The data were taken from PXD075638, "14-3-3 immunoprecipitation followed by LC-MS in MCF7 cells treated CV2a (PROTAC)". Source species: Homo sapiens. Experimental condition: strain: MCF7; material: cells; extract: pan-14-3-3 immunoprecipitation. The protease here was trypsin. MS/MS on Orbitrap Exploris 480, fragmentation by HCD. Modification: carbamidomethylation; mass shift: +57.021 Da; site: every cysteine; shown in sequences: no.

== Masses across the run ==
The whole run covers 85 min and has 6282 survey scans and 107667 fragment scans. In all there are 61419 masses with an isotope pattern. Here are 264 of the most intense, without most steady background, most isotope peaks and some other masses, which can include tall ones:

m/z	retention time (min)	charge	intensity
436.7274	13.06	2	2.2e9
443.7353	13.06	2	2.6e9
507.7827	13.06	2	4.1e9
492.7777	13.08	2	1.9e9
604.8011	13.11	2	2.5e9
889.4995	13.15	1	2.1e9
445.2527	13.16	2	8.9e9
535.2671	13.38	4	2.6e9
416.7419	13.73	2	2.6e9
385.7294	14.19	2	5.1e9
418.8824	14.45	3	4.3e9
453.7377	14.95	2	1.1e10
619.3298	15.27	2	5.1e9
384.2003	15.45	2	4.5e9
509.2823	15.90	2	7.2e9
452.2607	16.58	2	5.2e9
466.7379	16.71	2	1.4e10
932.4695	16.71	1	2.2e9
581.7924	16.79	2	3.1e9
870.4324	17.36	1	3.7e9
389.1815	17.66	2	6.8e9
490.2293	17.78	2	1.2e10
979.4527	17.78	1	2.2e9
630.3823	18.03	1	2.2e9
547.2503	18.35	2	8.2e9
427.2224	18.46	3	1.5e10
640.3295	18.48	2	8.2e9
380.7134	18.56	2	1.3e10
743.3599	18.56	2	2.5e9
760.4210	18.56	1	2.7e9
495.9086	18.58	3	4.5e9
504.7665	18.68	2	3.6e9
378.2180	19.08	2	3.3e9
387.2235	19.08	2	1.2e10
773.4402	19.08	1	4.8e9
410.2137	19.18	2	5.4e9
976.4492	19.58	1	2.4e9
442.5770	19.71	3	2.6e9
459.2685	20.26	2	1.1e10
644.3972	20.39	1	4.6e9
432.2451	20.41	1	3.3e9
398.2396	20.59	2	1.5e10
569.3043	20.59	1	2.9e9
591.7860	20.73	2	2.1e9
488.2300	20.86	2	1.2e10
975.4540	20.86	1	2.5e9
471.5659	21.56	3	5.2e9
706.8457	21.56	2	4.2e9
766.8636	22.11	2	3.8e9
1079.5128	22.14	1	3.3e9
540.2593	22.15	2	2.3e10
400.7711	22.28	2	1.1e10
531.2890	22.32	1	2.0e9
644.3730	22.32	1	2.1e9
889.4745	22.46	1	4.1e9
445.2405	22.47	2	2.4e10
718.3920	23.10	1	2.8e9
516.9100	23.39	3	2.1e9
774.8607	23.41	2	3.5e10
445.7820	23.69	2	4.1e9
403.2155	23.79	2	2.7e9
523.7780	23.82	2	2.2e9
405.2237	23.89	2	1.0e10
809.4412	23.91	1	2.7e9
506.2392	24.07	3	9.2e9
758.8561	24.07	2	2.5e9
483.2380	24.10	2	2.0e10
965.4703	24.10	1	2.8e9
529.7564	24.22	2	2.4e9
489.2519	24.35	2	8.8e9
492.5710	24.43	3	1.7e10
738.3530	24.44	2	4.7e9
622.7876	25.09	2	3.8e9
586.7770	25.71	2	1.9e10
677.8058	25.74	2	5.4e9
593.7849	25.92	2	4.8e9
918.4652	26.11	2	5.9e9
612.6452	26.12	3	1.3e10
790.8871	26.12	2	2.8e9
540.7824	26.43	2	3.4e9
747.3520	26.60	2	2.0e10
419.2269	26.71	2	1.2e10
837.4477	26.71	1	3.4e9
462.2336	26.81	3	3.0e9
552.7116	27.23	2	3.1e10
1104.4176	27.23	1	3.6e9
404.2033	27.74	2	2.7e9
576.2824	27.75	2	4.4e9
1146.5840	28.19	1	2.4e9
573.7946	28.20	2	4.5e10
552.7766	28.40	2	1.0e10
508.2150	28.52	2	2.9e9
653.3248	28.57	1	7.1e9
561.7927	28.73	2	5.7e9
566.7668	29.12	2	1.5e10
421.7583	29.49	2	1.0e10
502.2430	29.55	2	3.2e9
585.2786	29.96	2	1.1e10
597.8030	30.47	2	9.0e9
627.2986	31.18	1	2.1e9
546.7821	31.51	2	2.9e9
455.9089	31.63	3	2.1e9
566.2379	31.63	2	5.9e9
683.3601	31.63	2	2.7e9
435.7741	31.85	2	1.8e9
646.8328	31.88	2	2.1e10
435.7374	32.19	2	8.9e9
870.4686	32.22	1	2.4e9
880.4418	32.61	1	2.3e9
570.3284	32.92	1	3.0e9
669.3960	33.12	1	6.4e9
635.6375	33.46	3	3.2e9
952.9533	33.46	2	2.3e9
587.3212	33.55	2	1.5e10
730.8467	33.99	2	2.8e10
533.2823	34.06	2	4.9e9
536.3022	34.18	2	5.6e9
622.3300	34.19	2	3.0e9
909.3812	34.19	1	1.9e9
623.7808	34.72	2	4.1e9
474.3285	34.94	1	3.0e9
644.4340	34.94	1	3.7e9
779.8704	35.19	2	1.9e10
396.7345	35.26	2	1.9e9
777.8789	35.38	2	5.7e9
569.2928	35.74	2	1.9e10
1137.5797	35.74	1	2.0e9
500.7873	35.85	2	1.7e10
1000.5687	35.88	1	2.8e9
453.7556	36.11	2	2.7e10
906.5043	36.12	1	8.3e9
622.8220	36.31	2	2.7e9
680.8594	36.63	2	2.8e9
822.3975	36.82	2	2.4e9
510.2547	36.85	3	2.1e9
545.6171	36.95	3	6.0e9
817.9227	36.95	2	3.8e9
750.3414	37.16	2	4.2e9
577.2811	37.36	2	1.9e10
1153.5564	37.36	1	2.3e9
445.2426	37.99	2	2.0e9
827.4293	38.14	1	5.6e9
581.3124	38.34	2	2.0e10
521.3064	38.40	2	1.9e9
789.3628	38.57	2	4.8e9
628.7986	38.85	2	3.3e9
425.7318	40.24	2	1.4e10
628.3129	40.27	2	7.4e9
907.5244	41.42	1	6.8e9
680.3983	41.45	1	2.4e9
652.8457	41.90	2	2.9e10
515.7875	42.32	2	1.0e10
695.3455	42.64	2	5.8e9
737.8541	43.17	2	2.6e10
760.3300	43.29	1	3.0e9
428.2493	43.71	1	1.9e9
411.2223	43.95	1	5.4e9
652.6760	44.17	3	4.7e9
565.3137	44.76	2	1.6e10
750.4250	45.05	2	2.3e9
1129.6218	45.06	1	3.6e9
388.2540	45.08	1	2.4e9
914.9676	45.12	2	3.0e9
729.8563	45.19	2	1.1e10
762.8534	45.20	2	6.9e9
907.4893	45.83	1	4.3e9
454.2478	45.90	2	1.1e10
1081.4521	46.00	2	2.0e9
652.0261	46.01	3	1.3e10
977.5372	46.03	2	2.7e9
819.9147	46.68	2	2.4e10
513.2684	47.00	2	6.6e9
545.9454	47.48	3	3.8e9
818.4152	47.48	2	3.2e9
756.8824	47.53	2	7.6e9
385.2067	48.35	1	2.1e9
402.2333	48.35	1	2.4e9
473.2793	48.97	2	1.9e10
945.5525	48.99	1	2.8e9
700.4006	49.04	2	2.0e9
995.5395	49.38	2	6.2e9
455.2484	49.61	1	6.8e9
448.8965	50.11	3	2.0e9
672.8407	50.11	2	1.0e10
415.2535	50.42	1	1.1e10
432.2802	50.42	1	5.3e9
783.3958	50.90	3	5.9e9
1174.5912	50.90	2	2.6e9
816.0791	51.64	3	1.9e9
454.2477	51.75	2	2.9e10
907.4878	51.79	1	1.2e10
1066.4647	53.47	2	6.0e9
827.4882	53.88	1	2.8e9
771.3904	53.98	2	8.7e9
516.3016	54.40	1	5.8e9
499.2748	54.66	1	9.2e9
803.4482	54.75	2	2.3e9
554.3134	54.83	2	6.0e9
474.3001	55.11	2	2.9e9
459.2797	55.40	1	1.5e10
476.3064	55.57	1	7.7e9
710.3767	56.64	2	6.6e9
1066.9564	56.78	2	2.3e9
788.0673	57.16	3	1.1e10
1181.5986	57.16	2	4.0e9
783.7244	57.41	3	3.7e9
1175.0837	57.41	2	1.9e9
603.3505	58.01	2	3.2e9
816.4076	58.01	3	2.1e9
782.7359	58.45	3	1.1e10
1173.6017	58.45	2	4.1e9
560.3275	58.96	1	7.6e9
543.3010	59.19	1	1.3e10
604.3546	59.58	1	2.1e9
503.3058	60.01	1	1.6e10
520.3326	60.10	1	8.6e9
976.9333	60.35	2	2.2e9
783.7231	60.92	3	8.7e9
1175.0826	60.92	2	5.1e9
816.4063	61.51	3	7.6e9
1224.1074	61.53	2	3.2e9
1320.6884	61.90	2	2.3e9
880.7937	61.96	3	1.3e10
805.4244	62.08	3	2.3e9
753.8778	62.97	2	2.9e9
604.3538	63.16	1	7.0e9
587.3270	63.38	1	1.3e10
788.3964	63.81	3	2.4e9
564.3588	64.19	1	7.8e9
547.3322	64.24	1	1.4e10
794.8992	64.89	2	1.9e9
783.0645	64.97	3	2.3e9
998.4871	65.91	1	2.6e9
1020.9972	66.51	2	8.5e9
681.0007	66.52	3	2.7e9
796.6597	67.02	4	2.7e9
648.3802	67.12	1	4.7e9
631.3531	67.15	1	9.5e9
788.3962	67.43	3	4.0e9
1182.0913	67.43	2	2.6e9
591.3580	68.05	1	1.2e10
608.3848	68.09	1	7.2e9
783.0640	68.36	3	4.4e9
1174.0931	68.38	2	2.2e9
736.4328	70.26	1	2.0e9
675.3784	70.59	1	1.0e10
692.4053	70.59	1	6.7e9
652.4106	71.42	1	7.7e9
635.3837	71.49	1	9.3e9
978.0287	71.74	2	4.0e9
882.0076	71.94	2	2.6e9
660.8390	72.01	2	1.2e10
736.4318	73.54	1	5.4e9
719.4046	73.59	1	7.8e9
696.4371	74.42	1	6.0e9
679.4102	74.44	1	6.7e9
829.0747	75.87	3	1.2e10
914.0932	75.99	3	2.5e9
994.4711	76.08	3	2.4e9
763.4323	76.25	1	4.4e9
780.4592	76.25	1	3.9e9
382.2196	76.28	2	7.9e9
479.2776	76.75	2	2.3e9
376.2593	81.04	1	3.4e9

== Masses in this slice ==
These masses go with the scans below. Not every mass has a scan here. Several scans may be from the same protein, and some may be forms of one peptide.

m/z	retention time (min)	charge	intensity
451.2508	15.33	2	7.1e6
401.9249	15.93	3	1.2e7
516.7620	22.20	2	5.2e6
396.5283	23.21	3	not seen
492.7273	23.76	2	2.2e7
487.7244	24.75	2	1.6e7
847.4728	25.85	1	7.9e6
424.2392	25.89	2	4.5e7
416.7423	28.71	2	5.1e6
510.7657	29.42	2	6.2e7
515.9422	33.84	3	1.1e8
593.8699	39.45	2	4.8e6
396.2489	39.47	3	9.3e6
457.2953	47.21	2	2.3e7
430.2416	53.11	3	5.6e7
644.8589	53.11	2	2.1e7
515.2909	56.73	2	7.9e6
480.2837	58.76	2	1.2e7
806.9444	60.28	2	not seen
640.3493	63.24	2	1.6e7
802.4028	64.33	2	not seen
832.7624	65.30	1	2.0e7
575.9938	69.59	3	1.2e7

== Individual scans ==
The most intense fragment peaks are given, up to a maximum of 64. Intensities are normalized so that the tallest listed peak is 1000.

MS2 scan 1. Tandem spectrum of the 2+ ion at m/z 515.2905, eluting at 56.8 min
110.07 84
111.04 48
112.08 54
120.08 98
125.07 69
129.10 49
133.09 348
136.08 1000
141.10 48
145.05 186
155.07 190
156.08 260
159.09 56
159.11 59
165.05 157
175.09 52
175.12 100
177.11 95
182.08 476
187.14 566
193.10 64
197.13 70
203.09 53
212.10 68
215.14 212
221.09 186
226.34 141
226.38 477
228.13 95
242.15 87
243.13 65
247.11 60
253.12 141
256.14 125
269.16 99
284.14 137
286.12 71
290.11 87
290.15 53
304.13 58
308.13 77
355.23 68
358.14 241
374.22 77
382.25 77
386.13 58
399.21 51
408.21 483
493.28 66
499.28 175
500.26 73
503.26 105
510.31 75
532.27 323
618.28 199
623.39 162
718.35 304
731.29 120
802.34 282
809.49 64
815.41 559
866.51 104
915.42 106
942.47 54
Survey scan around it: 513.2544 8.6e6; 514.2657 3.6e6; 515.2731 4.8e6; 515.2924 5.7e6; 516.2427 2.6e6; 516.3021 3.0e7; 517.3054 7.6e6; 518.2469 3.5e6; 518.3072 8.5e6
Assignment: YGSVIQLLH
Posterior probability: 99%
Source protein: Inositol 1,4,5-trisphosphate-gated calcium channel ITPR3 (ITPR3, Q14573)
Identified fragments:
immonium Y: 136.08
y1: 156.08
b2: 221.09
y5: 623.39
y8: 866.51
y2: 269.16
b3-H2O: 290.11
immonium H: 110.07
y3: 382.25
b3: 308.13
y4: 510.31
IQL internal: 355.23
y4-NH3: 493.28
y7: 809.49
a2: 193.10
b2-H2O: 203.09

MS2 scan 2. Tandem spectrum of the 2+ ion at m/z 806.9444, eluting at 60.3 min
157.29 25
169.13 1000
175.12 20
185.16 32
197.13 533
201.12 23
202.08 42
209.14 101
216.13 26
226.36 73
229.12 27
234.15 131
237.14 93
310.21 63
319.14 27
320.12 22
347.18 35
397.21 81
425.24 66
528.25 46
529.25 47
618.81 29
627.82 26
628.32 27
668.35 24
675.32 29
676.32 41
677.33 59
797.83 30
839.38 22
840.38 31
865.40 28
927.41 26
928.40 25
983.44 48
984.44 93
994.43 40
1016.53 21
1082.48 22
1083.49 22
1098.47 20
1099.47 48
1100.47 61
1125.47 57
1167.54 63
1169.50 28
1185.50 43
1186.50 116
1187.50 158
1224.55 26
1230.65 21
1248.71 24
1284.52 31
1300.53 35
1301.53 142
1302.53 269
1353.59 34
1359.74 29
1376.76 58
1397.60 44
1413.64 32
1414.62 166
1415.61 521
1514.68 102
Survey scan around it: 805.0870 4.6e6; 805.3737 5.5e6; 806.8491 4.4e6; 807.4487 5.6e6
Assignment: HVQYLDFLHTVIK
Posterior probability: 90%
Source protein: Inositol 1,4,5-trisphosphate-gated calcium channel ITPR3 (ITPR3, Q14573)
Identified fragments:
a2: 209.14
b2: 237.14
y11: 1376.76
b4: 528.25
b3-H2O: 347.18
b10-H2O²⁺: 618.81
y11-NH3: 1359.74
b10²⁺ iso1: 628.32
b10²⁺: 627.82
y10: 1248.71
b11-H2O²⁺: 668.35
b8: 1016.53

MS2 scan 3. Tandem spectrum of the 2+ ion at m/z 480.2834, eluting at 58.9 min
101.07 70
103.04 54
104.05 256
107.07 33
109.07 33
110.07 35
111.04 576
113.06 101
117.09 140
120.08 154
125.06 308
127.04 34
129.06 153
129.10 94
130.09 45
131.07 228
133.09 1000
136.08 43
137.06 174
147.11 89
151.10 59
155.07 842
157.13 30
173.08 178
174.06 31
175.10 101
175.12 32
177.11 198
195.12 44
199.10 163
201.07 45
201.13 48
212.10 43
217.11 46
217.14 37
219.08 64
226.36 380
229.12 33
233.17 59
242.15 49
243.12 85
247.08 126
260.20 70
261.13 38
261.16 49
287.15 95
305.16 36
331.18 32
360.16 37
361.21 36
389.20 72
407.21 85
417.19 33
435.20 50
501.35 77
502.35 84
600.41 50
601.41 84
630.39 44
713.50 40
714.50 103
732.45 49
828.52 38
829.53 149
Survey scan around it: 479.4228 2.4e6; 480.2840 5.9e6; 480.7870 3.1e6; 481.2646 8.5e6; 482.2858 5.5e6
Assignment: MDLVLQLK
Posterior probability: 90%
Source protein: Inositol 1,4,5-trisphosphate-gated calcium channel ITPR3 (ITPR3, Q14573) (or a close relative)
Identified fragments:
immonium M: 104.05
b2: 247.08
y1-H2O: 129.10
y1: 147.11
y4: 501.35
y2: 260.20
immonium Q: 101.07
a2: 219.08
y5: 600.41
y1-NH3: 130.09
y6: 713.50
y7: 828.52
b3: 360.16

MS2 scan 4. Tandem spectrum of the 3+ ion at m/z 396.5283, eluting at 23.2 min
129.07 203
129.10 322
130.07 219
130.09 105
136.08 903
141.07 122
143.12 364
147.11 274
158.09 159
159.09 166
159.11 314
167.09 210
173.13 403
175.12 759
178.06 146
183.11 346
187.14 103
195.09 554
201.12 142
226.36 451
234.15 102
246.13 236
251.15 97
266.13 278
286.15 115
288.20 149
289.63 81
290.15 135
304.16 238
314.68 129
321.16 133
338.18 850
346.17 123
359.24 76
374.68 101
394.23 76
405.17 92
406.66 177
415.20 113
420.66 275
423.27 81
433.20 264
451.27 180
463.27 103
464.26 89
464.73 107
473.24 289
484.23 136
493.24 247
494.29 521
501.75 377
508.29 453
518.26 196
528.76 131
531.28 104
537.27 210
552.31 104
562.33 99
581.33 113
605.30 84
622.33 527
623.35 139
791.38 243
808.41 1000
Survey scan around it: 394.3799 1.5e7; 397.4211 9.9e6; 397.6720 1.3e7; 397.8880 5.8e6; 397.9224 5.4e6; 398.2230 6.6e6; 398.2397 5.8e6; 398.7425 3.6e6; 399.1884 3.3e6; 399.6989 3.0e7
Assignment: GGAGHWNGLYR
Posterior probability: 99%
Source protein: Inositol 1,4,5-trisphosphate-gated calcium channel ITPR3 (ITPR3, Q14573)
Identified fragments:
y6: 808.41
immonium Y: 136.08
y2: 338.18
y1: 175.12
GH internal: 195.09
y5: 622.33
y4: 508.29
y8²⁺: 501.75
y7²⁺: 473.24
AGH internal: 266.13
y8-NH3²⁺: 493.24
y6-NH3: 791.38
GH-CO internal: 167.09
y9²⁺: 537.27
GA internal: 129.07
y3: 451.27
immonium W: 159.09
a3: 158.09
y2-NH3: 321.16
y9-NH3²⁺: 528.76
y7-NH3²⁺: 464.73
y5-NH3: 605.30

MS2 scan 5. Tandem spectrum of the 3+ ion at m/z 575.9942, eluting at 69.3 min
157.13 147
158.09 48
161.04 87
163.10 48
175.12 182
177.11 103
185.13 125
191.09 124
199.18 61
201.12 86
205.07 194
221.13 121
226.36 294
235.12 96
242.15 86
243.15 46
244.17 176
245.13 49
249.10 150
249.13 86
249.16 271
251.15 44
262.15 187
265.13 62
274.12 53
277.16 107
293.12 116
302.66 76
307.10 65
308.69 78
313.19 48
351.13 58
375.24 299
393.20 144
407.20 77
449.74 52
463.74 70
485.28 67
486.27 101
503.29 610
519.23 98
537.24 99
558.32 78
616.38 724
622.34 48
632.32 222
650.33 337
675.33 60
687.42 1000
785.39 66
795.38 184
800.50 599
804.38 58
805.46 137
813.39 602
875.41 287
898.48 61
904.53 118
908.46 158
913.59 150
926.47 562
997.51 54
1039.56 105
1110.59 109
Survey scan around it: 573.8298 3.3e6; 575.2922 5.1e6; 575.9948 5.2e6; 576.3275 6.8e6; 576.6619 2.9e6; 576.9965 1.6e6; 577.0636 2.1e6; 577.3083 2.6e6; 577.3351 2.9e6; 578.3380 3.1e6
Assignment: EVGHNIYILALQLSR
Posterior probability: 99%
Source protein: Inositol 1,4,5-trisphosphate-gated calcium channel ITPR3 (ITPR3, Q14573)
Identified fragments:
y6: 687.42
y5: 616.38
y4: 503.29
b7: 813.39
y7: 800.50
b8: 926.47
b6: 650.33
y3: 375.24
IY-CO internal: 249.16
b6-H2O: 632.32
y2: 262.15
b7-H2O: 795.38
y1: 175.12
b8-H2O: 908.46
y8: 913.59
LA-CO internal: 157.13
LA internal: 185.13
b10: 1110.59
IY internal: 277.16
b9: 1039.56
y4-NH3: 486.27
b5: 537.24
b5-H2O: 519.23
a2: 201.12
LQ internal: 242.15
y5²⁺: 308.69
b7²⁺: 407.20
b8²⁺: 463.74
y4-H2O: 485.28
a7: 785.39
a8: 898.48
y2-NH3: 245.13
y1-NH3: 158.09
ALQ internal: 313.19
a6: 622.34
y4-H2O²⁺: 243.15

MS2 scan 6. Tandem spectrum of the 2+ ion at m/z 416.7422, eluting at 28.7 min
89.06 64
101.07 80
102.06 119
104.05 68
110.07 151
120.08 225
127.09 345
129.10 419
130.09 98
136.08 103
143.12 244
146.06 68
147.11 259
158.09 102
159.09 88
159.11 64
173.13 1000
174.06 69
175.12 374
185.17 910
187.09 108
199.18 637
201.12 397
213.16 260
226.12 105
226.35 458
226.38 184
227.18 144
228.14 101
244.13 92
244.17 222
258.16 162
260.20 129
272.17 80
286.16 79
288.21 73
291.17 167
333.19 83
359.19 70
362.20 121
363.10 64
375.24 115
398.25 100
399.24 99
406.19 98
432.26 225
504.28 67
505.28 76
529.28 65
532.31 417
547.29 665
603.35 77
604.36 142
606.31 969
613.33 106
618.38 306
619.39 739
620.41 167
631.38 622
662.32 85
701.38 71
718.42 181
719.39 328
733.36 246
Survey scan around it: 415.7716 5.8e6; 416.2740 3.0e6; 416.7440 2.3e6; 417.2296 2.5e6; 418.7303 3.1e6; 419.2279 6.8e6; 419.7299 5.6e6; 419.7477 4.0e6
Assignment: IISLDGSK
Posterior probability: 98%
Source protein: Homer protein homolog 1 (HOMER1, Q86YM7)
Identified fragments:
y6: 606.31
a2: 199.18
y1-H2O: 129.10
y7: 719.39
y1: 147.11
y3: 291.17
b2: 227.18
y1-NH3: 130.09
y4: 406.19
y7-H2O: 701.38

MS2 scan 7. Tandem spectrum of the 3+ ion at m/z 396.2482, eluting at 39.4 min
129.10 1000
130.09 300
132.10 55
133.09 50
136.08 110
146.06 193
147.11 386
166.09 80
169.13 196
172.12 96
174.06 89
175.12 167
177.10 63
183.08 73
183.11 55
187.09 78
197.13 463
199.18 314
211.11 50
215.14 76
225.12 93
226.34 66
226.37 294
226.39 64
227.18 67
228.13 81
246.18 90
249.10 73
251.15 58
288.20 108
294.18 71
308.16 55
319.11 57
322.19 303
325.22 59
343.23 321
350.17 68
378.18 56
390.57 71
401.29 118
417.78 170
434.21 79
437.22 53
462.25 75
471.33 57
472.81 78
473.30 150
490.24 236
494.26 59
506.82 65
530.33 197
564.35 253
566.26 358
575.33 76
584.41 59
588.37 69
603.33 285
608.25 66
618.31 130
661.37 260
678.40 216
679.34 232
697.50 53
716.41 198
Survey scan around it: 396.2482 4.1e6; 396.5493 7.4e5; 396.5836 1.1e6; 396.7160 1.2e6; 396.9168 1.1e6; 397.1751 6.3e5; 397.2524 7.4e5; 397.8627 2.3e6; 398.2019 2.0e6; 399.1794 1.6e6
Assignment: (-17.03)-QLQHLLKPVK
Posterior probability: 99%
Source protein: Inositol 1,4,5-trisphosphate-gated calcium channel ITPR3 (ITPR3, Q14573)
Identified fragments:
y1-H2O: 129.10
a2: 197.13
y1: 147.11
y3: 343.23
y1-NH3: 130.09
b5: 603.33
b4: 490.24
b6: 716.41
y7²⁺: 417.78
y8-NH3²⁺: 473.30
y3²⁺: 172.12
b2: 225.12
y2: 246.18
a5: 575.33
a4: 462.25
precursor-NH3³⁺: 390.57
y3-H2O: 325.22
y5: 584.41
y4: 471.33
y6: 697.50

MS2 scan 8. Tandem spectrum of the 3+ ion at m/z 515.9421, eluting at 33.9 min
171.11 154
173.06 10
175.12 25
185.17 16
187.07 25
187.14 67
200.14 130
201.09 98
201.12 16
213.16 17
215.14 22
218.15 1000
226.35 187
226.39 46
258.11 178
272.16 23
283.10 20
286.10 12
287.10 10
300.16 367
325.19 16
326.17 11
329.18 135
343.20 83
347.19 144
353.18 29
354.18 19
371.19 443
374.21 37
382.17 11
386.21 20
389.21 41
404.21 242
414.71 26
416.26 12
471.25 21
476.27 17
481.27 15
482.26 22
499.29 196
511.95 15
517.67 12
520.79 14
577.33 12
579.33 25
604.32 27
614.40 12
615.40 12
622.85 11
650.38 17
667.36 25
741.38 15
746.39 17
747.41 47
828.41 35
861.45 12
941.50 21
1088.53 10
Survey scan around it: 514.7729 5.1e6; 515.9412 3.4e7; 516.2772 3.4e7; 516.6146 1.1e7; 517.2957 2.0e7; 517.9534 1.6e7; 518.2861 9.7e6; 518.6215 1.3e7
Assignment: HAFRNGGGPAYQLR with an M+2 precursor
Posterior probability: 50%
Runners-up: another sequence or form (50%)
Source protein: Pleckstrin homology domain-containing family A member 6 (PLEKHA6, Q9Y2H5), if the peptide is right
Identified fragments:
y6: 747.41
y6²⁺: 374.21
y1: 175.12
y4: 579.33
y8: 861.45
y3: 416.26

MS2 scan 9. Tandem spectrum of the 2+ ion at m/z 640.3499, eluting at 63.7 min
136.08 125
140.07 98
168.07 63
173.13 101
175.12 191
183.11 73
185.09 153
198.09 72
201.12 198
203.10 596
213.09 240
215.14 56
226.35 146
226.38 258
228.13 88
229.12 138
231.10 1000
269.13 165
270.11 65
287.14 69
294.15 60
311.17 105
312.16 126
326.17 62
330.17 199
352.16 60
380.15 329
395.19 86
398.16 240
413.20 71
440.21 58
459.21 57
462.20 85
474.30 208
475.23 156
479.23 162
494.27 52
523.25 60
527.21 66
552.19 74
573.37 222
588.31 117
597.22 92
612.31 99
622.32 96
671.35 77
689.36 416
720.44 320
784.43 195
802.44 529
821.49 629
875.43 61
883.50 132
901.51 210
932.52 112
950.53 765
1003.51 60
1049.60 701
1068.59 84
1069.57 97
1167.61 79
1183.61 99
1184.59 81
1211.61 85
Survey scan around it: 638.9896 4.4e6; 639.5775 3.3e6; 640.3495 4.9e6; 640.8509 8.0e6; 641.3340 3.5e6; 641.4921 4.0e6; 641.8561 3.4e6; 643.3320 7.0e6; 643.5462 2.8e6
Assignment: TEVETFVSLVR
Posterior probability: 99%
Source protein: Inositol 1,4,5-trisphosphate-gated calcium channel ITPR3 (ITPR3, Q14573)
Identified fragments:
b2: 231.10
y8: 950.53
y9: 1049.60
y7: 821.49
a2: 203.10
y6: 720.44
b2-H2O: 213.09
y5: 573.37
y4: 474.30
b3: 330.17
SL internal: 201.12
y1: 175.12
EV internal: 229.12
b3-H2O: 312.16
y8-H2O: 932.52
SL-CO internal: 173.13
SL-H2O internal: 183.11
b4: 459.21

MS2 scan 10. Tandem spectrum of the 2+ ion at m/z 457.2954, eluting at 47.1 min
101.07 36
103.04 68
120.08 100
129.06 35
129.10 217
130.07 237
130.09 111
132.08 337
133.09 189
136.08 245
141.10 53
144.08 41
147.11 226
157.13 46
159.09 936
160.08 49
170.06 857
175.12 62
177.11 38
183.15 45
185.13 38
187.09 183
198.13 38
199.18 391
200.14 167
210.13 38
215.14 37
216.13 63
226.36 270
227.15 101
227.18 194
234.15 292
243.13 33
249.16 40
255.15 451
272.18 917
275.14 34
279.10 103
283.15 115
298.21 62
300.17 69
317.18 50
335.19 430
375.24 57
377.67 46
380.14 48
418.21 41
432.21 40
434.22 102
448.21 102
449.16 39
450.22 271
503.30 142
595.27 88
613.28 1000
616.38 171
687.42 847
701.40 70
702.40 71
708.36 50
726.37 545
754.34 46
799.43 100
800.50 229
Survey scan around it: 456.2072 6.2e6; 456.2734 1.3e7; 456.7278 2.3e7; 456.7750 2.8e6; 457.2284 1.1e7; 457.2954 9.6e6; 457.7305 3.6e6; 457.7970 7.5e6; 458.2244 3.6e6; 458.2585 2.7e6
Against scan 5, this peptide measures about 812.38 Da lighter. The peaks in common include scan 5's y1, y3, y4, y5, y6 and y7. Shifted by that mass: that scan's b9 to 227.18 (b2 here), b10 to 298.21 (b3 here).
Assignment: ILALQLSR
Posterior probability: 99%
Source protein: Inositol 1,4,5-trisphosphate-gated calcium channel ITPR3 (ITPR3, Q14573)
Identified fragments:
y6: 687.42
a2: 199.18
y7: 800.50
b2: 227.18
y5: 616.38
y4: 503.30
y1: 175.12
b3: 298.21
y3: 375.24
immonium Q: 101.07

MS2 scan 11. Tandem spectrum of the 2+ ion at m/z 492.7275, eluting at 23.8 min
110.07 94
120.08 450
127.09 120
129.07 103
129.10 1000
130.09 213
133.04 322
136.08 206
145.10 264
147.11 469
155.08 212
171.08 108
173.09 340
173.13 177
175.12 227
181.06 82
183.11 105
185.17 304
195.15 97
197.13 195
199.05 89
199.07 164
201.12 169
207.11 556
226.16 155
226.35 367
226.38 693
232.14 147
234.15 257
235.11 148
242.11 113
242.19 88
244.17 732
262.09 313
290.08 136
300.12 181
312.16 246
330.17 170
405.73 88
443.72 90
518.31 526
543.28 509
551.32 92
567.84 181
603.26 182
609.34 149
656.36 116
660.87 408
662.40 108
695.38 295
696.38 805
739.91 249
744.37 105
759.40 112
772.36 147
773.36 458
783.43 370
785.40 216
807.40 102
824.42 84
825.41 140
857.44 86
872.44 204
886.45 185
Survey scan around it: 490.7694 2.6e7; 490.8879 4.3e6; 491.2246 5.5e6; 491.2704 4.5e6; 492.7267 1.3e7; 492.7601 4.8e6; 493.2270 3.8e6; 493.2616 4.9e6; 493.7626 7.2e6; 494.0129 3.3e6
Assignment: CESGGFLSK
Posterior probability: 99%
Source protein: Inositol 1,4,5-trisphosphate-gated calcium channel ITPR3 (ITPR3, Q14573)
Identified fragments:
y1-H2O: 129.10
y1: 147.11
immonium F: 120.08
a1: 133.04
a2: 262.09
y7: 695.38
y2: 234.15
y1-NH3: 130.09
b2: 290.08
y8-NH3: 807.40
y5: 551.32
y8: 824.42

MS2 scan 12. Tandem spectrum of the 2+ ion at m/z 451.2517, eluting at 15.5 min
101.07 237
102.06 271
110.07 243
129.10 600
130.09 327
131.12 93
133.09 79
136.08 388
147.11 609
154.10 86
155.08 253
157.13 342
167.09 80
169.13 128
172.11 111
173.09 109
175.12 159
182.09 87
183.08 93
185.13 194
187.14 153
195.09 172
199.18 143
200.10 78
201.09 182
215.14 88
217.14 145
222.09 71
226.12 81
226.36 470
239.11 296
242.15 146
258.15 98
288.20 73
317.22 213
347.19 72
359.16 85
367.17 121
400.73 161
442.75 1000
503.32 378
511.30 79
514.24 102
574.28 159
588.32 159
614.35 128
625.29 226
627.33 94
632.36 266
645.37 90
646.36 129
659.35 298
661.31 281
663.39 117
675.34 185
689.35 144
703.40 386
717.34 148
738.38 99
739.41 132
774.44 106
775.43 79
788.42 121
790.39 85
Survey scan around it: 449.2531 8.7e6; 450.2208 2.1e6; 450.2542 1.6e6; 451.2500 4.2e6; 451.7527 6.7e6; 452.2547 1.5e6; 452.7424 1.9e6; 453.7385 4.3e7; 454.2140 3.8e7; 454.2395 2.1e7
Assignment: THQFLQK
Posterior probability: 90%
Source protein: Inositol 1,4,5-trisphosphate-gated calcium channel ITPR3 (ITPR3, Q14573)
Identified fragments:
y1: 147.11
y1-H2O: 129.10
y1-NH3: 130.09
b2: 239.11
immonium H: 110.07
immonium Q: 101.07
y6²⁺: 400.73
y5-NH3: 646.36
b3: 367.17
y5: 663.39
b4: 514.24
y2-NH3: 258.15
b5: 627.33

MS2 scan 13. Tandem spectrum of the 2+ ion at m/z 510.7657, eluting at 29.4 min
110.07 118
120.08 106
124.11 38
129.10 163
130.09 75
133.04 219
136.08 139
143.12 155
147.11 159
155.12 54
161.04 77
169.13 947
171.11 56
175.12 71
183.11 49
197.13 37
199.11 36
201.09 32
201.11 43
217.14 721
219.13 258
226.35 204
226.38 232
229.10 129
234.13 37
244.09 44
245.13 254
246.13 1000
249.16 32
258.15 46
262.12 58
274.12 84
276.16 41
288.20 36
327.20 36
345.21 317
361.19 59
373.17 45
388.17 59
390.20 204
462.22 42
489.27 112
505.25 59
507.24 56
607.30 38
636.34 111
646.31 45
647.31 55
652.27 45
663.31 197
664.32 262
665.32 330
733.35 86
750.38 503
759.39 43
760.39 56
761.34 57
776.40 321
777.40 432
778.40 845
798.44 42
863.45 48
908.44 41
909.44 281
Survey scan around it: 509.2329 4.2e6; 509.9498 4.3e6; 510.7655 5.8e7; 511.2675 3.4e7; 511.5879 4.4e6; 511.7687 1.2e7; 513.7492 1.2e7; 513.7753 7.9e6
Assignment: LMLGTCPTK
Posterior probability: 99%
Source protein: Inositol 1,4,5-trisphosphate-gated calcium channel ITPR3 (ITPR3, Q14573)
Identified fragments:
a2: 217.14
y7: 776.40
y3: 345.21
b2: 245.13
immonium C(cam): 133.04
y6: 663.31
y1-H2O: 129.10
y1: 147.11
y1-NH3: 130.09
y4: 505.25
y3-H2O: 327.20

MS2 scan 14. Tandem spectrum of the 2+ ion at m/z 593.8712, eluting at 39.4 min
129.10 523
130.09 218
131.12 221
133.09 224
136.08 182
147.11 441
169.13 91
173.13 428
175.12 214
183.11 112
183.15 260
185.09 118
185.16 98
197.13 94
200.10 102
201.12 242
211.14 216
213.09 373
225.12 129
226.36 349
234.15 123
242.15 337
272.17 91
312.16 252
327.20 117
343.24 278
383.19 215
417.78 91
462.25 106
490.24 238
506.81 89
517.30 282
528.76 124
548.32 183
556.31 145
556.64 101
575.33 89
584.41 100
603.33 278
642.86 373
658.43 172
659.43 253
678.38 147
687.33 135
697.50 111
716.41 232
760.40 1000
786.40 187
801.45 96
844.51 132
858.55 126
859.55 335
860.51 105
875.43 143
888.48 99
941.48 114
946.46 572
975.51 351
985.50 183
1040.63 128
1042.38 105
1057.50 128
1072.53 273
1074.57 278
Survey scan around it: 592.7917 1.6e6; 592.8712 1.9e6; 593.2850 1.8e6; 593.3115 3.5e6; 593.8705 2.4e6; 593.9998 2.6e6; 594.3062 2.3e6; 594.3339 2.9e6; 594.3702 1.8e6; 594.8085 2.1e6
Same neutral mass as scan 7, in a different charge state and at about the same time. The peaks in common include scan 7's b4, b5, b6, y1, y3, y5, y6 and y7²⁺.
Assignment: (-17.03)-QLQHLLKPVK
Posterior probability: 99%
Source protein: Inositol 1,4,5-trisphosphate-gated calcium channel ITPR3 (ITPR3, Q14573)
Identified fragments:
y1-H2O: 129.10
y1: 147.11
y3: 343.24
b5: 603.33
b4: 490.24
b6: 716.41
y1-NH3: 130.09
b7: 844.51
b2: 225.12
b9: 1040.63
y6: 697.50
a4: 462.25
y5: 584.41
a2: 197.13
y7²⁺: 417.78
a5: 575.33
Probable co-eluting peptide: IQADPDYLPR (2+), giving y1 175.12, b2 242.15, y2 272.17, y4 548.32, y6 760.40, y7 875.43, y8 946.46

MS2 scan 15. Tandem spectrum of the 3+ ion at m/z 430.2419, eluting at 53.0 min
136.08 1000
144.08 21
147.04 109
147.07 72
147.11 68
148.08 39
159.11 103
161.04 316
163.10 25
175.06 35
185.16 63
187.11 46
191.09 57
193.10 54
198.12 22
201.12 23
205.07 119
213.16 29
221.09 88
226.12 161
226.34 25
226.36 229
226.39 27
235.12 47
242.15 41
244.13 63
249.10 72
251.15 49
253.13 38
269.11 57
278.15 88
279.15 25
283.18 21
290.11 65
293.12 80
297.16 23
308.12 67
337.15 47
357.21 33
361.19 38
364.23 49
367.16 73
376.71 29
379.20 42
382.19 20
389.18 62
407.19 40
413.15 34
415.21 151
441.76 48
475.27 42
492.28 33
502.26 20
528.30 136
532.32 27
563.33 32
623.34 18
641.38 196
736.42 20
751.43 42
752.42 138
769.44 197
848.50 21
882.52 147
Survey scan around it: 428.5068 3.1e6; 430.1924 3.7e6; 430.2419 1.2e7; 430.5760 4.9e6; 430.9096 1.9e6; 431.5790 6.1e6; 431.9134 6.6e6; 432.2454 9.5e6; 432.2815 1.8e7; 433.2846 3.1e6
Relative to scan 1, this peptide measures about 259.14 Da heavier. Recurring here: scan 1's b2 and b3. Shifted by that mass: scan 1's y1 to 415.21 (y3 here), y2 to 528.30 (y4 here), y3 to 641.38 (y5 here), y4 to 769.44 (y6 here), y5 to 882.52 (y7 here).
Assignment: YGSVIQLLHMK
Posterior probability: 99%
Source protein: Inositol 1,4,5-trisphosphate-gated calcium channel ITPR3 (ITPR3, Q14573)
Identified fragments:
immonium Y: 136.08
y6: 769.44
y5: 641.38
GSV-H2O internal: 226.12
y3: 415.21
y7: 882.52
y6-NH3: 752.42
y4: 528.30
SV-CO internal: 159.11
y2: 278.15
b2: 221.09
y1: 147.11
b3: 308.12
b3-H2O: 290.11
GSV internal: 244.13
VI-CO internal: 185.16
b4-H2O: 389.18
HM internal: 269.11
a2: 193.10
LH internal: 251.15
LLH internal: 364.23
y7²⁺: 441.76
SV internal: 187.11
a4: 379.20
IQ internal: 242.15
b4: 407.19
GSVI internal: 357.21
y10²⁺: 563.33
y6-NH3²⁺: 376.71
VI internal: 213.16
LHM internal: 382.19
b5-H2O: 502.26

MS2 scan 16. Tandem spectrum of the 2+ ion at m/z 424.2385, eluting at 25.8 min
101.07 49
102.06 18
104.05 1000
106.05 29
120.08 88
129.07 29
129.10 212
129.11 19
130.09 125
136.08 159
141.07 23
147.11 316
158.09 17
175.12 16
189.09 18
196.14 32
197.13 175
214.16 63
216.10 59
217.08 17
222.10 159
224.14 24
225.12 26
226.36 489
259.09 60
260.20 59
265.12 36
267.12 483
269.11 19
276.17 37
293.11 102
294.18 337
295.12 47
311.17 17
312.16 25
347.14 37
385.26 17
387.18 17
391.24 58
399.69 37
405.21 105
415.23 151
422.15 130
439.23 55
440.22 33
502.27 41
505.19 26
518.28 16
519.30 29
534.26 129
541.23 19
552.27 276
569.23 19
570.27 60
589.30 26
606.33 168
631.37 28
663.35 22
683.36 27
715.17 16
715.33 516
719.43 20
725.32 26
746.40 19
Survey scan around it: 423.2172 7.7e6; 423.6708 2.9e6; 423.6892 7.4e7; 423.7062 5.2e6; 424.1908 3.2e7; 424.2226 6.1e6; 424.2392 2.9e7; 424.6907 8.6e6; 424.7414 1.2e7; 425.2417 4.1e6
Assignment: QLSQMLK
Posterior probability: 99%
Source protein: Inositol 1,4,5-trisphosphate-gated calcium channel ITPR3 (ITPR3, Q14573)
Identified fragments:
immonium M: 104.05
y1: 147.11
y1-H2O: 129.10
y5: 606.33
precursor-H2O²⁺: 415.23
y1-NH3: 130.09
a2: 214.16
b5-H2O: 570.27
y2: 260.20
y3: 391.24
b4-H2O: 439.23
a1: 101.07
y4-NH3: 502.27
SQM internal: 347.14
b4-NH3: 440.22
y4: 519.30
b6-H2O: 683.36
y5-NH3: 589.30
b2-NH3: 225.12
b3-NH3: 312.16
b2-H2O: 224.14
b3-H2O: 311.17

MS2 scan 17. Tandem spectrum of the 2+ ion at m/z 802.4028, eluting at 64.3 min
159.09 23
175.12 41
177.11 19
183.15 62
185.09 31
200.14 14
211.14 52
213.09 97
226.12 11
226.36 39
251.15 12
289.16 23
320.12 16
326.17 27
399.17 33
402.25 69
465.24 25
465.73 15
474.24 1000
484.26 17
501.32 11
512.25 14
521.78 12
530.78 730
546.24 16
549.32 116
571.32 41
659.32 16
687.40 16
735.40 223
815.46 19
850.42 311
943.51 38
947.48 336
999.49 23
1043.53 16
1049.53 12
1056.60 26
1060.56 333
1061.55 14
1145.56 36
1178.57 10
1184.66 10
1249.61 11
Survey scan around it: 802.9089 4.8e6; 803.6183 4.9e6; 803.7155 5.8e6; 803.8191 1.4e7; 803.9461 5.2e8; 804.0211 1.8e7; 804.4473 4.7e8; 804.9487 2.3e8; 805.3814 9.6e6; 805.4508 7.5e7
Assignment: SSMNQLQQWVNLR
Posterior probability: 90%
Source protein: Pleckstrin homology domain-containing family A member 6 (PLEKHA6, Q9Y2H5)
Identified fragments:
y3: 402.25
y1: 175.12
y7: 943.51
y8: 1056.60
immonium W: 159.09
y6: 815.46
y5: 687.40
y9: 1184.66

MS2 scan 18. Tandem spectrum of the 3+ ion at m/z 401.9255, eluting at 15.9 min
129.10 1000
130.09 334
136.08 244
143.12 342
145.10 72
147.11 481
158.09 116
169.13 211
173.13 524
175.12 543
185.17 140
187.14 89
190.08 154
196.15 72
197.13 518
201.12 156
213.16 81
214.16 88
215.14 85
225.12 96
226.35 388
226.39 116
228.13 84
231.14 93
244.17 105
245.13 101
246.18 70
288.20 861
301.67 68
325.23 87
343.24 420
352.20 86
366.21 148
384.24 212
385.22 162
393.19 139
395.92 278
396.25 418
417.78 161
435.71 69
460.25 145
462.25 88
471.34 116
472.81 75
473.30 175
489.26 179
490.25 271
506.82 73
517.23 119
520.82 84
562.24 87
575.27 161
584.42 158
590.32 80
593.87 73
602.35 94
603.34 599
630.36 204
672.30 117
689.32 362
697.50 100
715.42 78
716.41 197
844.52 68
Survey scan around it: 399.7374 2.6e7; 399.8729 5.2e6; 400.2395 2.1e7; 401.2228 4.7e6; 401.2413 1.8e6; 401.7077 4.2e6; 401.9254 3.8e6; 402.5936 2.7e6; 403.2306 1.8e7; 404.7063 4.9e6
Compared with scan 14, the neutral mass is about 17.03 Da heavier. The peaks in common include scan 14's y1, y3, y5, y6 and y7²⁺.
Assignment: QLQHLLKPVK
Posterior probability: 99%
Source protein: Inositol 1,4,5-trisphosphate-gated calcium channel ITPR3 (ITPR3, Q14573)
Identified fragments:
y1-H2O: 129.10
y1: 147.11
y3: 343.24
precursor-NH3³⁺: 396.25
y1-NH3: 130.09
precursor-H2O³⁺: 395.92
b4-NH3: 490.25
b6-NH3: 716.41
b4-H2O: 489.26
y8-NH3²⁺: 473.30
y7²⁺: 417.78
y5: 584.42
b4-H2O²⁺: 245.13
y6: 697.50
b2-NH3: 225.12
b5-H2O: 602.35
a2: 214.16
y3-H2O: 325.23
b3-H2O: 352.20
b9-NH3²⁺: 520.82
b6-H2O: 715.42
y2: 246.18
b5-H2O²⁺: 301.67

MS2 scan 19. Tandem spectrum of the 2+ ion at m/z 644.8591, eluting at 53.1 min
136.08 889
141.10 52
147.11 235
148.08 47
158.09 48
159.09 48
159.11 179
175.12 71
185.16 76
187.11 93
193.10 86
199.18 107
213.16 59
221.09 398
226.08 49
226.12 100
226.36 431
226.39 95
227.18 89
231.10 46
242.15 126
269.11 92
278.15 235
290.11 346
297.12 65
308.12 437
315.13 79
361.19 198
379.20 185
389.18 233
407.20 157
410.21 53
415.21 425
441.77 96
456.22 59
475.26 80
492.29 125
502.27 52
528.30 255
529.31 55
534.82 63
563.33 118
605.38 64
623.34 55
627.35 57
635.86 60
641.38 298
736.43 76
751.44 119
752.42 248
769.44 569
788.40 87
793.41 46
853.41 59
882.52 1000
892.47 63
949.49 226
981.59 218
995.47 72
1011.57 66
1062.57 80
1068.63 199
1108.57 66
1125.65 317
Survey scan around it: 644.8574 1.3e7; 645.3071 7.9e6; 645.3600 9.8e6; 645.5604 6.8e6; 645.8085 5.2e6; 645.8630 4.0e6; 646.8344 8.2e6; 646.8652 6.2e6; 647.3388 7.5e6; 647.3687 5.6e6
The same neutral mass as scan 15, at another charge and at about the same time. Recurring here: scan 15's y2, y3, y4, y5, y6, y7, y7²⁺ and y10²⁺.
Assignment: YGSVIQLLHMK
Posterior probability: 99%
Source protein: Inositol 1,4,5-trisphosphate-gated calcium channel ITPR3 (ITPR3, Q14573)
Identified fragments:
y7: 882.52
immonium Y: 136.08
y6: 769.44
b3: 308.12
y3: 415.21
b2: 221.09
b3-H2O: 290.11
y10: 1125.65
y5: 641.38
y4: 528.30
y6-NH3: 752.42
y2: 278.15
y1: 147.11
b4-H2O: 389.18
y8: 981.59
y9: 1068.63
a4: 379.20
SV-CO internal: 159.11
b4: 407.20
IQ internal: 242.15
y10²⁺: 563.33
LL-CO internal: 199.18
y7²⁺: 441.77
SV internal: 187.11
HM internal: 269.11
LL internal: 227.18
a2: 193.10
VI-CO internal: 185.16
b9: 1011.57
y9²⁺: 534.82
VI internal: 213.16
b5-H2O: 502.27

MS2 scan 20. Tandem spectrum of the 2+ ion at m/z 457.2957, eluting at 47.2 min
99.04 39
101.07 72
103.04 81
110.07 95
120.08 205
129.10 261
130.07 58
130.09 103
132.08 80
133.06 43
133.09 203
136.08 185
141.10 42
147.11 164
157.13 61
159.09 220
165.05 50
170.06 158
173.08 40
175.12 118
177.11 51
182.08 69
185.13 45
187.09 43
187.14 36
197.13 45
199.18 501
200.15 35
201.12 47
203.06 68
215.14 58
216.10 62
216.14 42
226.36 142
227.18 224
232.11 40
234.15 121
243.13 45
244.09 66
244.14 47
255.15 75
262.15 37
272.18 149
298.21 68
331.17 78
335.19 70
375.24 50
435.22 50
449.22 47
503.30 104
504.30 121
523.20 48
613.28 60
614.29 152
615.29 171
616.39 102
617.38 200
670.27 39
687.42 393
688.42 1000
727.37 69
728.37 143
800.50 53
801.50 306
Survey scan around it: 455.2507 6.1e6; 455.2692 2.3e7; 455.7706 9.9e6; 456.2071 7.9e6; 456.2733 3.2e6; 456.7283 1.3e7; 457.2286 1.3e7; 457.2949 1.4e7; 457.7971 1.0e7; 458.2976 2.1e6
The same precursor as scan 10 and at about the same time. Shared peaks include scan 10's b2, b3, y1, y3, y4, y6 and y7.
Assignment: ILALQLSR
Posterior probability: 99%
Source protein: Inositol 1,4,5-trisphosphate-gated calcium channel ITPR3 (ITPR3, Q14573)
Identified fragments:
a2: 199.18
y6: 687.42
b2: 227.18
y1: 175.12
y4: 503.30
immonium Q: 101.07
b3: 298.21
y7: 800.50
y3: 375.24
y2: 262.15

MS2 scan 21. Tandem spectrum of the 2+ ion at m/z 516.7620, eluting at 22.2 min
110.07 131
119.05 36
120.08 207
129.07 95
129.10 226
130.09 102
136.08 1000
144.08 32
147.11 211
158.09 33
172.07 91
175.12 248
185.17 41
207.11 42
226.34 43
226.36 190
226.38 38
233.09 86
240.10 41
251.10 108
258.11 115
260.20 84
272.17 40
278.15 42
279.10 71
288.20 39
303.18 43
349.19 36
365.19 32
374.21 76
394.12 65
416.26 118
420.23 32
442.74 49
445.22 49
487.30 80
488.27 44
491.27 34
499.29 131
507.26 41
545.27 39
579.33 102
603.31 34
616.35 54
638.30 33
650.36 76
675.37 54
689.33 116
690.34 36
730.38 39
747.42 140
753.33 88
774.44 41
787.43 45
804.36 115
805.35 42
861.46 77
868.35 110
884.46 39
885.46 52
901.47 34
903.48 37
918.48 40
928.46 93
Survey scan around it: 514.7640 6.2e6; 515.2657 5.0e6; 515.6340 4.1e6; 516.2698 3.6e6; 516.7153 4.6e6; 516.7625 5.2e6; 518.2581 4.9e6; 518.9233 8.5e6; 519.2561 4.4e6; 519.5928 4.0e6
Assignment: NGGGPAYQLR
Posterior probability: 90%
Source protein: Pleckstrin homology domain-containing family A member 6 (PLEKHA6, Q9Y2H5)
Identified fragments:
immonium Y: 136.08
y1: 175.12
y6: 747.42
y3: 416.26
y4: 579.33
b2: 172.07
y8: 861.46
y6²⁺: 374.21
y5: 650.36
y9: 918.48
y2: 288.20
y1-NH3: 158.09
a2: 144.08

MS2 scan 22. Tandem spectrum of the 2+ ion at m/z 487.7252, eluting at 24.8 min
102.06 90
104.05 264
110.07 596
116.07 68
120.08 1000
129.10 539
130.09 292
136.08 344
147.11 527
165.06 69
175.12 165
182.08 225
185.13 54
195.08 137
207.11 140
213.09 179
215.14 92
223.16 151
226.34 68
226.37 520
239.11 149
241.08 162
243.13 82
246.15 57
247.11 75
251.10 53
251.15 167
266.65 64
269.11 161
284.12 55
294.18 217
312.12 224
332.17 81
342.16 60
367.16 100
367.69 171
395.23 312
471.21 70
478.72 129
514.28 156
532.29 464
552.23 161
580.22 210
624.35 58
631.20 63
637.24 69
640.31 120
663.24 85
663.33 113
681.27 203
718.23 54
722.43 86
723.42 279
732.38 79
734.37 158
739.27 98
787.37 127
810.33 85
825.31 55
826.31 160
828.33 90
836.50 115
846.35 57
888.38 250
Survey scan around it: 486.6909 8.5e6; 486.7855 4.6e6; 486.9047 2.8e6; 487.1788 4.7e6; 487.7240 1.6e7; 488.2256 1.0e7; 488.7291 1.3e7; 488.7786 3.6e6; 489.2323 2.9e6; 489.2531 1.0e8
Assignment: (-17.03)-QEAMHTFK
Posterior probability: 99%
Source protein: Inositol 1,4,5-trisphosphate-gated calcium channel ITPR3 (ITPR3, Q14573)
Identified fragments:
immonium F: 120.08
immonium H: 110.07
y1-H2O: 129.10
y1: 147.11
y4: 532.29
y3: 395.23
y1-NH3: 130.09
immonium M: 104.05
b3: 312.12
y2: 294.18
b5: 580.22
b6: 681.27
a2: 213.09
y6²⁺: 367.69
b2: 241.08
a5: 552.23
y6: 734.37
y4-H2O: 514.28
HT internal: 239.11
precursor-H2O²⁺: 478.72
y5: 663.33
immonium E: 102.06
b7: 828.33
b7-H2O: 810.33
y5²⁺: 332.17
y4²⁺: 266.65
a3: 284.12

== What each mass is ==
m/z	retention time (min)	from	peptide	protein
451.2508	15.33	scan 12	THQFLQK	ITPR3
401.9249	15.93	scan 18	QLQHLLKPVK	ITPR3
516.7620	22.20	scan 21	NGGGPAYQLR	PLEKHA6
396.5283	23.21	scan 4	GGAGHWNGLYR	ITPR3
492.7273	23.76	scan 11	CESGGFLSK	ITPR3
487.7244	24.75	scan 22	(-17.03)-QEAMHTFK	ITPR3
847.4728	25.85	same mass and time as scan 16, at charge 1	QLSQMLK	ITPR3
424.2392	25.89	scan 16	QLSQMLK	ITPR3
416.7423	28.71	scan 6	IISLDGSK	HOMER1
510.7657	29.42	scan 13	LMLGTCPTK	ITPR3
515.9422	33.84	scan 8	HAFRNGGGPAYQLR with an M+2 precursor (uncertain)	PLEKHA6, if the peptide is right
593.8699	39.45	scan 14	(-17.03)-QLQHLLKPVK	ITPR3
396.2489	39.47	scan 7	(-17.03)-QLQHLLKPVK	ITPR3
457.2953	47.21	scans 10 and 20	ILALQLSR	ITPR3
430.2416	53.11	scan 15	YGSVIQLLHMK	ITPR3
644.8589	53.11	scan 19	YGSVIQLLHMK	ITPR3
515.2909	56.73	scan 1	YGSVIQLLH	ITPR3
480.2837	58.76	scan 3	MDLVLQLK	ITPR3 (or a close relative)
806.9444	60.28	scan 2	HVQYLDFLHTVIK	ITPR3
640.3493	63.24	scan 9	TEVETFVSLVR	ITPR3
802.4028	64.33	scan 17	SSMNQLQQWVNLR	PLEKHA6
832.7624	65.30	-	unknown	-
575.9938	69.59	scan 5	EVGHNIYILALQLSR	ITPR3

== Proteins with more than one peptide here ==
- Scans 1, 2, 3, 4, 5, 7, 9, 10, 11, 12, 13, 14, 15, 16, 18, 19, 20 and 22: 14 peptides of Inositol 1,4,5-trisphosphate-gated calcium channel ITPR3 (ITPR3, Q14573). These scans cover residues 118-128, 295-305, 415-423, 613-623, 1086-1093, 1228-1234, 1296-1308, 1638-1646, 1986-1993, 2048-2062, 2066-2075 and 2095-2101 of its 2671 residues. 1 of the peptides could also come from a close relative.
- Scans 17 and 21: 2 peptides of Pleckstrin homology domain-containing family A member 6 (PLEKHA6, Q9Y2H5). These scans cover residues 313-325 and 398-407 of its 1048 residues. Scan 8 may belong here too.